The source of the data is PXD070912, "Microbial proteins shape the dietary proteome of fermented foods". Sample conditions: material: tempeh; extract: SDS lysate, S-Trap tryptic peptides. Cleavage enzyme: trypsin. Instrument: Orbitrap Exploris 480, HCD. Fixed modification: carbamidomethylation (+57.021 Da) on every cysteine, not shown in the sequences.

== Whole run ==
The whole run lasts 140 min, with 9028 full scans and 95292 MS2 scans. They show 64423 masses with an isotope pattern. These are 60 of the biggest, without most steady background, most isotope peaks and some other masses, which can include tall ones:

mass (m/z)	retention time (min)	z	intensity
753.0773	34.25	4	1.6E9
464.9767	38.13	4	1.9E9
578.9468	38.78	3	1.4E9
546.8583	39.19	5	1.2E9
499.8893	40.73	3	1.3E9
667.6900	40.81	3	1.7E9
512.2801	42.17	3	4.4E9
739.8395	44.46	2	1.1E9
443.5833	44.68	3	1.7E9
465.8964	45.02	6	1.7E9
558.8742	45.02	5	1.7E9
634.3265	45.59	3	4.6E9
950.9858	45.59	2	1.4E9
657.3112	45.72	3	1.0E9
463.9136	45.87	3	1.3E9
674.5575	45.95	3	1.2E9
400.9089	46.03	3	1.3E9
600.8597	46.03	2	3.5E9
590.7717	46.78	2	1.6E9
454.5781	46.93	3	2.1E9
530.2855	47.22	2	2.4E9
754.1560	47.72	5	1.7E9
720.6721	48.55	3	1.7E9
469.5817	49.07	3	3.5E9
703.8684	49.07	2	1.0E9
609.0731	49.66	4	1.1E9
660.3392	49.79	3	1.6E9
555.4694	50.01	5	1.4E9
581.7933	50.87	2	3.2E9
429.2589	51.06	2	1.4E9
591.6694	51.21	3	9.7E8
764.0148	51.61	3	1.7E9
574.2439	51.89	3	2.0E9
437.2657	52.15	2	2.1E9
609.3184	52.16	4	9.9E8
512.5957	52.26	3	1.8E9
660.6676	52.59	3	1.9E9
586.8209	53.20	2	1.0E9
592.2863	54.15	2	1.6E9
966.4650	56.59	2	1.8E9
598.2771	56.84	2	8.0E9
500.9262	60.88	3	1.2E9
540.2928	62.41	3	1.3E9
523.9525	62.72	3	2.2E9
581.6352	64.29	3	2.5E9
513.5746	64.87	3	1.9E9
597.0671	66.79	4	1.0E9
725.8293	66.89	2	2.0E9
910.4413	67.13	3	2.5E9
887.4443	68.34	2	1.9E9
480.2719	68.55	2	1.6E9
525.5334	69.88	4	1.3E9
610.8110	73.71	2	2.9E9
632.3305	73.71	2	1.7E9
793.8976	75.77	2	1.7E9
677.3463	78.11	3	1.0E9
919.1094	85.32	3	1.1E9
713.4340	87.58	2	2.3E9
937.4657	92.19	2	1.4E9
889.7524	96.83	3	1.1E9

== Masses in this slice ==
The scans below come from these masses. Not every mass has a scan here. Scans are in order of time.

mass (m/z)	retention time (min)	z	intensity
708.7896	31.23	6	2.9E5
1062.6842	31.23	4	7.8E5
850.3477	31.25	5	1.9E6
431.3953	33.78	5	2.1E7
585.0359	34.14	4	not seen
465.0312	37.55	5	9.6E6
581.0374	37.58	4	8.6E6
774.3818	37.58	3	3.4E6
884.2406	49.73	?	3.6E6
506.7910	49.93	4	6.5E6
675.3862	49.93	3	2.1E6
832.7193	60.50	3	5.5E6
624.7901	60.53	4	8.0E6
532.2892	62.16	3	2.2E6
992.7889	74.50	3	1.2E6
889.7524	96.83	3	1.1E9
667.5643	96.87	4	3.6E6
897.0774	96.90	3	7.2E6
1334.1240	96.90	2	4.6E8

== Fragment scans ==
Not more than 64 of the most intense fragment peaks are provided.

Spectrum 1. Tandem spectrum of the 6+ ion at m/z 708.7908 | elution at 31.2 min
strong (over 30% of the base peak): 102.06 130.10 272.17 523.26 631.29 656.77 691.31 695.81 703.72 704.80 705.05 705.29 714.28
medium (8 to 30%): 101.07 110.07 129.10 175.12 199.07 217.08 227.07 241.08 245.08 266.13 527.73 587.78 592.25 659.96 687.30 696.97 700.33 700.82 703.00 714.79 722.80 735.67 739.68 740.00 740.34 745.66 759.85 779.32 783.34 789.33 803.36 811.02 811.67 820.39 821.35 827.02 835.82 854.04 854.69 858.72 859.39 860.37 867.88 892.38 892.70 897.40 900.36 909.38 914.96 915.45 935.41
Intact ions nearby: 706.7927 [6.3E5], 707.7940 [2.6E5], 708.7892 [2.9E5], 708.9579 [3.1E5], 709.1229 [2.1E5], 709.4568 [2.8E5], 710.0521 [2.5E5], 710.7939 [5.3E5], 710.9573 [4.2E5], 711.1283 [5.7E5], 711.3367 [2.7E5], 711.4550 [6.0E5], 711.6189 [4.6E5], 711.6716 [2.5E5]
Possible identities:
- HQGKESEEEEEDQDEDEGQDK[Acetyl]ESQESEGSESQREPR (confidence 85%)
Ions assigned: 175.12 [y1], 272.17 [y2], 523.26 [y9++], 587.78 [y10++], 631.29 [y11++], 695.81 [y12++], 759.85 [y13++], 803.36 [y14++], 867.88 [y15++], 735.67 [y19+++], 266.13 [b2], 527.73 [b9++], 592.25 [b10++], 656.77 [b11++], 714.28 [b12++], 835.82 [b14++], 900.36 [b15++], 687.30 [y12-NH3++], 779.32 [b7-NH3], 101.07 [imm Q], 102.06 [imm E], 110.07 [imm H]

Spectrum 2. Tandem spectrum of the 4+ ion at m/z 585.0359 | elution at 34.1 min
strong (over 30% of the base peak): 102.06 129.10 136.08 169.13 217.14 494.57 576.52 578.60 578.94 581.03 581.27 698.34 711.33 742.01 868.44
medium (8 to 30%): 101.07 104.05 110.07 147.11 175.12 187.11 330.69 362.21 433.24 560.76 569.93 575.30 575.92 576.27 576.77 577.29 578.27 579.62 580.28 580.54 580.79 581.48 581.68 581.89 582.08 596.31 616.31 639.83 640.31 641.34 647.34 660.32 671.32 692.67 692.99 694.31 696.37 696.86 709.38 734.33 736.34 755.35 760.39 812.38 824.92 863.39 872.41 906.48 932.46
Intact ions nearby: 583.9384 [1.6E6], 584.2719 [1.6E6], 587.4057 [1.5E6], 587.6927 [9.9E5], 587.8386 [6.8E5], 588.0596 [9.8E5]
Possible identities:
- IMDNQSEQLEGKEKKQM[Oxidation]ER (confidence 99%)
Ions assigned: 175.12 [y1], 575.30 [y9++], 639.83 [y10++], 696.37 [y11++], 760.39 [y12++], 824.92 [y13++], 868.44 [y14++], 932.46 [y15++], 698.34 [y17+++], 742.01 [y18+++], 217.14 [a2], 580.54 [p-H2O++++], 580.79 [p-NH3++++], 101.07 [imm Q], 102.06 [imm E], 104.05 [imm M]

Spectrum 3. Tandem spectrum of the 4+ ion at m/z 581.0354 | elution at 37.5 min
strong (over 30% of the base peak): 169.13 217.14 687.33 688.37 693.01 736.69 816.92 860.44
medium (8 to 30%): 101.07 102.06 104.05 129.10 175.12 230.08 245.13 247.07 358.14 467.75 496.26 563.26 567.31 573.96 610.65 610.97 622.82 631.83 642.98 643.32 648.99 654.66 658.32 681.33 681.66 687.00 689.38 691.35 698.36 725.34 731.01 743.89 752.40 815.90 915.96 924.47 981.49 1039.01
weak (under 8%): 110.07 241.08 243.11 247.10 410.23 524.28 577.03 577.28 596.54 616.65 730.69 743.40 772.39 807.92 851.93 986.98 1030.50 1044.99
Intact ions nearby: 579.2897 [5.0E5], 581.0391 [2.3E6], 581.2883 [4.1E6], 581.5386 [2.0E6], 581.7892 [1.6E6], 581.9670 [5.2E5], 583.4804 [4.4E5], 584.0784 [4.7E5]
Against scan 2, this peptide measures about 16.00 Da lighter. Recurring here: scan 2's y1. Moved by the same mass, divided by the ion's charge: that scan's y9++ to 567.31, y10++ to 631.83, y11++ to 688.37, y12++ to 752.40, y13++ to 816.92.
Possible identities:
- IMDNQSEQLEGKEKKQMER (confidence 99%)
Ions assigned: 175.12 [y1], 563.26 [y4], 691.35 [y5], 410.23 [y6++], 567.31 [y9++], 631.83 [y10++], 688.37 [y11++], 752.40 [y12++], 816.92 [y13++], 860.44 [y14++], 573.96 [y14+++], 924.47 [y15++], 616.65 [y15+++], 981.49 [y16++], 654.66 [y16+++], 1039.01 [y17++], 693.01 [y17+++], 736.69 [y18+++], 245.13 [b2], 815.90 [b14++], 622.82 [y10-H2O++], 743.40 [y12-H2O++], 743.89 [y12-NH3++], 807.92 [y13-H2O++], 851.93 [y14-NH3++], 915.96 [y15-NH3++], 1030.50 [y17-NH3++], 217.14 [a2], 230.08 [int. DN], 243.11 [int. NQ], 247.07 [int. MD], 358.14 [int. DNQ], 101.07 [imm Q], 102.06 [imm E], 104.05 [imm M]

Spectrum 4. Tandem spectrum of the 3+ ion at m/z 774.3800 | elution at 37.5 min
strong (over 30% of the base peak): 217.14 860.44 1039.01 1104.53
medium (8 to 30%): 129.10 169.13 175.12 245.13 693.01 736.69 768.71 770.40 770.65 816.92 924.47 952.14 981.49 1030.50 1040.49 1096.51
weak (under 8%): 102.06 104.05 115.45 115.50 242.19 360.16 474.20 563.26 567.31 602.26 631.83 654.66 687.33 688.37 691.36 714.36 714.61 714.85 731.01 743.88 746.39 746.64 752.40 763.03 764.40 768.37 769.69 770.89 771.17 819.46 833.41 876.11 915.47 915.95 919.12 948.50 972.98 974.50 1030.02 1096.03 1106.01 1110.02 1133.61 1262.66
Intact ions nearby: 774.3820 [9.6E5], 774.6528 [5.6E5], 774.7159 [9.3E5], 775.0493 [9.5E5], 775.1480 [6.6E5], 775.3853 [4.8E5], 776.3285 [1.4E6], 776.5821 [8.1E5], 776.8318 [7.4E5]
The same neutral mass as scan 3, at another charge and at about the same time. Shared peaks include that scan's y13++, y14++, y15++, y16++, y16+++, y17++, y17+++ and y18+++.
Possible identities:
- IMDNQSEQLEGKEKKQMER (confidence 99%)
Ions assigned: 175.12 [y1], 563.26 [y4], 691.36 [y5], 819.46 [y6], 948.50 [y7], 1133.61 [y9], 567.31 [y9++], 1262.66 [y10], 631.83 [y10++], 688.37 [y11++], 752.40 [y12++], 816.92 [y13++], 860.44 [y14++], 924.47 [y15++], 981.49 [y16++], 654.66 [y16+++], 1039.01 [y17++], 693.01 [y17+++], 1104.53 [y18++], 736.69 [y18+++], 245.13 [b2], 360.16 [b3], 474.20 [b4], 602.26 [b5], 687.33 [b12++], 743.88 [y12-NH3++], 915.47 [y15-H2O++], 915.95 [y15-NH3++], 972.98 [y16-NH3++], 1030.50 [y17-NH3++], 1096.03 [y18-NH3++], 217.14 [a2], 768.37 [p-H2O+++], 768.71 [p-NH3+++], 102.06 [imm E], 104.05 [imm M]

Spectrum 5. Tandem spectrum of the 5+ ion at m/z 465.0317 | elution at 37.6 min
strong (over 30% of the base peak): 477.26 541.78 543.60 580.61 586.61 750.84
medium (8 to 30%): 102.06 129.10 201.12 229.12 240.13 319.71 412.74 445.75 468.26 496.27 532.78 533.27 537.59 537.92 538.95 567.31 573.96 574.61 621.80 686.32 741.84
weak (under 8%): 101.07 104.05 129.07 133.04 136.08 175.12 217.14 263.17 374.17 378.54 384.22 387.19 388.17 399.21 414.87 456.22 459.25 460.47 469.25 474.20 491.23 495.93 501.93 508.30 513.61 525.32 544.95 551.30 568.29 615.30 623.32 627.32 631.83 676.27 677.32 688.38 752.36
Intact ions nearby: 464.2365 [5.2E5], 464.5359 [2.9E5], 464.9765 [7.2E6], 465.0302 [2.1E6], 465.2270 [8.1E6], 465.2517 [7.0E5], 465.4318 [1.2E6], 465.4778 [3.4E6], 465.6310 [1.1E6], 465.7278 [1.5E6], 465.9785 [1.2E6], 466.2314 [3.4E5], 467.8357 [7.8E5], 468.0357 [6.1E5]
Same neutral mass as scan 4, at another charge and at about the same time. Shared peaks include scan 4's b4, y1, y9++, y10++ and y11++.
Possible identities:
- IMDNQSEQLEGKEKKQMER (confidence 90%)
Ions assigned: 175.12 [y1], 567.31 [y9++], 378.54 [y9+++], 631.83 [y10++], 688.38 [y11++], 459.25 [y11+++], 501.93 [y12+++], 544.95 [y13+++], 573.96 [y14+++], 474.20 [b4], 623.32 [y10-NH3++], 217.14 [a2], 101.07 [imm Q], 102.06 [imm E], 104.05 [imm M]

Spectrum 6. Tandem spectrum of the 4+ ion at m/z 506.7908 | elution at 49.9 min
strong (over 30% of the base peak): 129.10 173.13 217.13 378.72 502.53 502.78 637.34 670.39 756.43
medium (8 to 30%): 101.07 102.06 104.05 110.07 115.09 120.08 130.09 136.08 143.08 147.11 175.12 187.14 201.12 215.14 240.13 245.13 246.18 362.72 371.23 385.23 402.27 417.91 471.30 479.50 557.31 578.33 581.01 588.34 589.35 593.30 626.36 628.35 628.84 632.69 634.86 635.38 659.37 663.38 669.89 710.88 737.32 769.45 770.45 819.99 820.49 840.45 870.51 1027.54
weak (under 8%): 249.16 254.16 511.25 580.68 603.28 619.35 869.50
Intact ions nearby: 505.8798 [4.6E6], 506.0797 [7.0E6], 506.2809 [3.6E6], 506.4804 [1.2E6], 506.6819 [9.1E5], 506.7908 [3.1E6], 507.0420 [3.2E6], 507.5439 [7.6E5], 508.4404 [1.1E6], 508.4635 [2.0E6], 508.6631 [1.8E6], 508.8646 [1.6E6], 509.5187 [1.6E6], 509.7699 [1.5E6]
Possible identities:
- KGLKDNIEEKLPAGEGVVK (confidence 99%)
Ions assigned: 147.11 [y1], 246.18 [y2], 173.13 [y3++], 402.27 [y4], 588.34 [y6], 659.37 [y7], 756.43 [y8], 378.72 [y8++], 869.50 [y9], 628.35 [y12++], 632.69 [y18+++], 769.45 [b7], 1027.54 [b9], 578.33 [b10++], 634.86 [b11++], 840.45 [b16++], 129.10 [y1-H2O], 130.09 [y1-NH3], 619.35 [y12-H2O++], 626.36 [b11-NH3++], 502.53 [p-NH3++++], 511.25 [int. PAGEGV], 102.06 [imm E], 502.78 [p-NH3++++ isotope]

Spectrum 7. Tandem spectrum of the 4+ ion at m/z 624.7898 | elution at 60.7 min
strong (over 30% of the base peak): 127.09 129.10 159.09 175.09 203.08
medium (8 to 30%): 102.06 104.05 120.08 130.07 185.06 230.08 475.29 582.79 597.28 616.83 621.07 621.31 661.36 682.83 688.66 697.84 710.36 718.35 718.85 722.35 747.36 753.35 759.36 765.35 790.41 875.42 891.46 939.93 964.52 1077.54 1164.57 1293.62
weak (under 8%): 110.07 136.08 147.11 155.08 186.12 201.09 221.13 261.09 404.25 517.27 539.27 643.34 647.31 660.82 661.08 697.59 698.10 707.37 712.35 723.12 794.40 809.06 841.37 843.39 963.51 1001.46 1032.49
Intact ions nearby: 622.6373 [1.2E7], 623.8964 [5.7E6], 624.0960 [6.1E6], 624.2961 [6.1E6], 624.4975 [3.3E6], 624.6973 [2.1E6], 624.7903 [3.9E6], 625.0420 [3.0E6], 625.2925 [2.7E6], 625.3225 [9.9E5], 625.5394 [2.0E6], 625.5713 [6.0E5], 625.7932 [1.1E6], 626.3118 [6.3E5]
Possible identities:
- AMETGKEGQEAAESWTEWAKEK (confidence 99%)
Ions assigned: 147.11 [y1], 404.25 [y3], 475.29 [y4], 661.36 [y5], 221.13 [y5+++], 790.41 [y6], 891.46 [y7], 1077.54 [y8], 539.27 [y8++], 1164.57 [y9], 582.79 [y9++], 1293.62 [y10], 647.31 [y10++], 682.83 [y11++], 718.35 [y12++], 875.42 [y15++], 939.93 [y16++], 1032.49 [y18++], 688.66 [y18+++], 722.35 [y19+++], 765.35 [y20+++], 203.08 [b2], 129.10 [y1-H2O], 175.09 [a2], 186.12 [int. GK], 201.09 [int. EA], 261.09 [int. ME], 102.06 [imm E], 104.05 [imm M], 159.09 [imm W], 718.85 [y12++ isotope]

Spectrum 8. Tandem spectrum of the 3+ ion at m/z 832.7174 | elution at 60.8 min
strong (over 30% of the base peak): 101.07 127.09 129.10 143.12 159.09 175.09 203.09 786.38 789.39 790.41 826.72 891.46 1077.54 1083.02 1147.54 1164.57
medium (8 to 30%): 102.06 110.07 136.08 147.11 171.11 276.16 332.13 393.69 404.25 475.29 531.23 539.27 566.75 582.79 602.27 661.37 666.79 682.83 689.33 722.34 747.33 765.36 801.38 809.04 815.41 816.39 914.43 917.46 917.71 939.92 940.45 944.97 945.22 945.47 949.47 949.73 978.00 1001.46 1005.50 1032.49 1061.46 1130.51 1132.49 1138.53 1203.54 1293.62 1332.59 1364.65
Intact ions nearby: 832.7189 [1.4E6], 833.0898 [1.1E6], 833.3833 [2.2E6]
The same neutral mass as scan 7, at another charge and at about the same time. Shared peaks include scan 7's y8++, y9, y9++, y10, y11++, y18++, y19+++ and y20+++.
Possible identities:
- AMETGKEGQEAAESWTEWAKEK (confidence 99%)
Ions assigned: 147.11 [y1], 276.16 [y2], 404.25 [y3], 475.29 [y4], 661.37 [y5], 790.41 [y6], 891.46 [y7], 1077.54 [y8], 539.27 [y8++], 1164.57 [y9], 582.79 [y9++], 1293.62 [y10], 1364.65 [y11], 682.83 [y11++], 1032.49 [y18++], 1083.02 [y19++], 722.34 [y19+++], 1147.54 [y20++], 765.36 [y20+++], 809.04 [y21+++], 203.09 [b2], 332.13 [b3], 747.33 [b7], 1061.46 [b10], 531.23 [b10++], 1132.49 [b11], 566.75 [b11++], 1203.54 [b12], 602.27 [b12++], 1332.59 [b13], 666.79 [b13++], 129.10 [y1-H2O], 1138.53 [y20-H2O++], 175.09 [a2], 826.72 [p-H2O+++], 101.07 [imm Q], 102.06 [imm E], 159.09 [imm W]

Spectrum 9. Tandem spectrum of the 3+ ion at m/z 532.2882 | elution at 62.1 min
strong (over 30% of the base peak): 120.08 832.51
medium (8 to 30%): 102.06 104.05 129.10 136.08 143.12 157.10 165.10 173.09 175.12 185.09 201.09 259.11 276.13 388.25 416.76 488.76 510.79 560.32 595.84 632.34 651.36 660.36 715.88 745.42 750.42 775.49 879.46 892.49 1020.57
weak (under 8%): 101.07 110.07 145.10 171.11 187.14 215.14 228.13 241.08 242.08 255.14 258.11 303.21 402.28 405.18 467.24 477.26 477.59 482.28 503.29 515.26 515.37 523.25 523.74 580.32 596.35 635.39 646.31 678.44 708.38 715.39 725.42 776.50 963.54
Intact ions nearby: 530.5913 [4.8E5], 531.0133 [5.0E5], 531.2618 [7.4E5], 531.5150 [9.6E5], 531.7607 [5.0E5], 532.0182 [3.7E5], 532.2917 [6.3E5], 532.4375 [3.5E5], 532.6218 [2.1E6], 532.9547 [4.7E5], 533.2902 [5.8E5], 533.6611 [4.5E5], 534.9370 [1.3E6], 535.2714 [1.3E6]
Possible identities:
- FQEAVGMGPYLVKR (confidence 99%)
Ions assigned: 175.12 [y1], 303.21 [y2], 402.28 [y3], 515.37 [y4], 678.44 [y5], 775.49 [y6], 388.25 [y6++], 832.51 [y7], 416.76 [y7++], 963.54 [y8], 482.28 [y8++], 1020.57 [y9], 510.79 [y9++], 560.32 [y10++], 595.84 [y11++], 660.36 [y12++], 276.13 [b2], 405.18 [b3], 651.36 [y12-H2O++], 715.39 [y13-H2O++], 715.88 [y13-NH3++], 259.11 [b2-NH3], 129.10 [int. VG-CO], 143.12 [int. AV-CO], 157.10 [int. VG], 171.11 [int. AV], 173.09 [int. EA-CO], 201.09 [int. EA], 228.13 [int. AVG], 258.11 [int. QE], 101.07 [imm Q], 102.06 [imm E], 104.05 [imm M], 120.08 [imm F], 136.08 [imm Y]

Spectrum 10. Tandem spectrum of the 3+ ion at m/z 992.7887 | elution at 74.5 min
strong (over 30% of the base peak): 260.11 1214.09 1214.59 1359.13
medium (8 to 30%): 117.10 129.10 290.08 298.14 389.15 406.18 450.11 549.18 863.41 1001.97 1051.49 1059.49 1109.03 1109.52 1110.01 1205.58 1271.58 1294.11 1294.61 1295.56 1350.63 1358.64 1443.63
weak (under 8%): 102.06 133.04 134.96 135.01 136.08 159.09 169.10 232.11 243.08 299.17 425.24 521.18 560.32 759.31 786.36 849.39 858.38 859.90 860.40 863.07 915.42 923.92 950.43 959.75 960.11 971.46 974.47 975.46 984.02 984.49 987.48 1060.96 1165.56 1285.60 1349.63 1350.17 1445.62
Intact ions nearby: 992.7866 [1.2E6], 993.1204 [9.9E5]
Possible identities:
- VCECPLVDGVQFKGDGYTTCEASGLGR isolated at M+1 (confidence 99%)
Ions assigned: 560.32 [y6], 849.39 [y8], 950.43 [y9], 1051.49 [y10], 1271.58 [y12], 1443.63 [y14], 786.36 [y15++], 859.90 [y16++], 923.92 [y17++], 1001.97 [y19++], 1059.49 [y20++], 1109.03 [y21++], 1165.56 [y22++], 1214.09 [y23++], 1294.11 [y24++], 863.07 [y24+++], 1358.64 [y25++], 260.11 [b2], 389.15 [b3], 549.18 [b4], 759.31 [b6], 858.38 [b7], 915.42 [y17-NH3++], 1205.58 [y23-NH3++], 1285.60 [y24-NH3++], 1349.63 [y25-H2O++], 232.11 [a2], 290.08 [int. CE], 425.24 [int. PLVD], 450.11 [int. CEC], 102.06 [imm E], 133.04 [imm C(cam)], 136.08 [imm Y], 860.40 [y16++ isotope], 863.41 [y24+++ isotope], 1214.59 [y23++ isotope], 1294.61 [y24++ isotope], 1359.13 [y25++ isotope]

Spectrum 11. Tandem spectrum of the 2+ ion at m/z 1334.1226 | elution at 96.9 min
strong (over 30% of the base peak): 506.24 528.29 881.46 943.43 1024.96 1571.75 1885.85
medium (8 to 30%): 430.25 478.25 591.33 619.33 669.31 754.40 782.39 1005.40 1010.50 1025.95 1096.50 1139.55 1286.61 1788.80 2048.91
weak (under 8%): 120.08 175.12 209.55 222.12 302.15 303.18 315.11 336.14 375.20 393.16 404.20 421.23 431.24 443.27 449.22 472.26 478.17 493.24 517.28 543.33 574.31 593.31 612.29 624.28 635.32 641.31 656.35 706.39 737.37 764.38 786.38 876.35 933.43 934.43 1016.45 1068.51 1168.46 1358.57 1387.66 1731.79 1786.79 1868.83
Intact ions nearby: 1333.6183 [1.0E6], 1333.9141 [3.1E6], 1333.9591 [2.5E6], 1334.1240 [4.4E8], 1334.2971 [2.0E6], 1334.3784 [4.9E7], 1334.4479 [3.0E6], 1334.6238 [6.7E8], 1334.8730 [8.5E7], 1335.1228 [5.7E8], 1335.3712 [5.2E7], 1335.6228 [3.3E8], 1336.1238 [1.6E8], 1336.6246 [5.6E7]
Possible identities:
- GIFGMIYPGCPSTFEEPQQPQQR (confidence 99%)
Ions assigned: 175.12 [y1], 303.18 [y2], 528.29 [y4], 656.35 [y5], 881.46 [y7], 1010.50 [y8], 1139.55 [y9], 1286.61 [y10], 1387.66 [y11], 1571.75 [y13], 786.38 [y13++], 1731.79 [y14], 1788.80 [y15], 1885.85 [y16], 943.43 [y16++], 2048.91 [y17], 1024.96 [y17++], 375.20 [b4], 506.24 [b5], 619.33 [b6], 782.39 [b7], 1096.50 [b10], 1786.79 [b16], 1868.83 [y16-NH3], 934.43 [y16-H2O++], 1016.45 [y17-NH3++], 764.38 [b7-H2O], 478.25 [a5], 591.33 [a6], 754.40 [a7], 1068.51 [a10], 302.15 [int. GMI], 315.11 [int. PGC], 336.14 [int. FGM], 449.22 [int. IFGM], 478.17 [int. YPGC], 120.08 [imm F]

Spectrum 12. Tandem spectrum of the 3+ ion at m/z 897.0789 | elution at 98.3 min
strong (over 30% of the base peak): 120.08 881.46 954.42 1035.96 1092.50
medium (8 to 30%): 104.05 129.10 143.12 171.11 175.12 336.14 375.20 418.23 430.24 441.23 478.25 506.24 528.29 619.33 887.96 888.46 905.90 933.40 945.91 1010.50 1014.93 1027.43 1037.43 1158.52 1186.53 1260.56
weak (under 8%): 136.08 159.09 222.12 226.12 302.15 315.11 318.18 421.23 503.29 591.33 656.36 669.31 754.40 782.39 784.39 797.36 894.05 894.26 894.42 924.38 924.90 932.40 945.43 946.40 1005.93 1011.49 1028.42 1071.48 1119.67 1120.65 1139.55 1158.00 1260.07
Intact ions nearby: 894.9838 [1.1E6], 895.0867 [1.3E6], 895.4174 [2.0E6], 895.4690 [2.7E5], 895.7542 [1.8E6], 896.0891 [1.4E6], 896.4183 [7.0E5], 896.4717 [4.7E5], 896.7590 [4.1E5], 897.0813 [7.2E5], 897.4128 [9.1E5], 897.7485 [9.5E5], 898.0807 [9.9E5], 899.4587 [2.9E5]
Against scan 11, this peptide measures about 21.98 Da heavier. The peaks in common include that scan's b5, b6, b7, y1, y4, y5, y7 and y8. Shifted by that mass, divided by the ion's charge: scan 11's y13++ to 797.36, y16++ to 954.42, y17++ to 1035.96.
Possible identities:
- GIFGMIYPGCPSTFEEPQQPQQR with a sodium ion in place of a proton (+21.982 Da); the site is not settled (confidence 90%)
Ions assigned: 175.12 [y1], 528.29 [y4], 656.36 [y5], 784.39 [y6], 881.46 [y7], 441.23 [y7++], 1010.50 [y8], 797.36 [y13++], 905.90 [y15++], 954.42 [y16++], 1035.96 [y17++], 1092.50 [y18++], 1158.00 [y19++], 1186.53 [y20++], 1260.07 [y21++], 171.11 [b2], 318.18 [b3], 375.20 [b4], 506.24 [b5], 619.33 [b6], 782.39 [b7], 945.43 [y16-H2O++], 945.91 [y16-NH3++], 1027.43 [y17-NH3++], 143.12 [a2], 478.25 [a5], 591.33 [a6], 754.40 [a7], 226.12 [int. PQ], 302.15 [int. GMI], 315.11 [int. PGC], 336.14 [int. FGM], 104.05 [imm M], 120.08 [imm F], 136.08 [imm Y]

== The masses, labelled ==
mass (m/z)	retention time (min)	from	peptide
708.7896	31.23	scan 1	HQGKESEEEEEDQDEDEGQDK[Acetyl]ESQESEGSESQREPR
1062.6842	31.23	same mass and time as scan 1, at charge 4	HQGKESEEEEEDQDEDEGQDK[Acetyl]ESQESEGSESQREPR
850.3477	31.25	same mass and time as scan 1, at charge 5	HQGKESEEEEEDQDEDEGQDK[Acetyl]ESQESEGSESQREPR
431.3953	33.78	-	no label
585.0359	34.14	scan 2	IMDNQSEQLEGKEKKQM[Oxidation]ER
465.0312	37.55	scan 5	IMDNQSEQLEGKEKKQMER
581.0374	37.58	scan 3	IMDNQSEQLEGKEKKQMER
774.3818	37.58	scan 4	IMDNQSEQLEGKEKKQMER
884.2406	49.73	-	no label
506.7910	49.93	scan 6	KGLKDNIEEKLPAGEGVVK
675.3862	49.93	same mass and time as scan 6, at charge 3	KGLKDNIEEKLPAGEGVVK
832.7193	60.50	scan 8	AMETGKEGQEAAESWTEWAKEK
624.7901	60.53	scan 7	AMETGKEGQEAAESWTEWAKEK
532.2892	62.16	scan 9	FQEAVGMGPYLVKR
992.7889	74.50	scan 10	VCECPLVDGVQFKGDGYTTCEASGLGR isolated at M+1
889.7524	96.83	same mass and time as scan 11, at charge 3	GIFGMIYPGCPSTFEEPQQPQQR
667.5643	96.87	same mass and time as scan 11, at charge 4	GIFGMIYPGCPSTFEEPQQPQQR
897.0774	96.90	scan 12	GIFGMIYPGCPSTFEEPQQPQQR + a sodium ion in place of a proton (+21.982 Da) (site open)
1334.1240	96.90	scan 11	GIFGMIYPGCPSTFEEPQQPQQR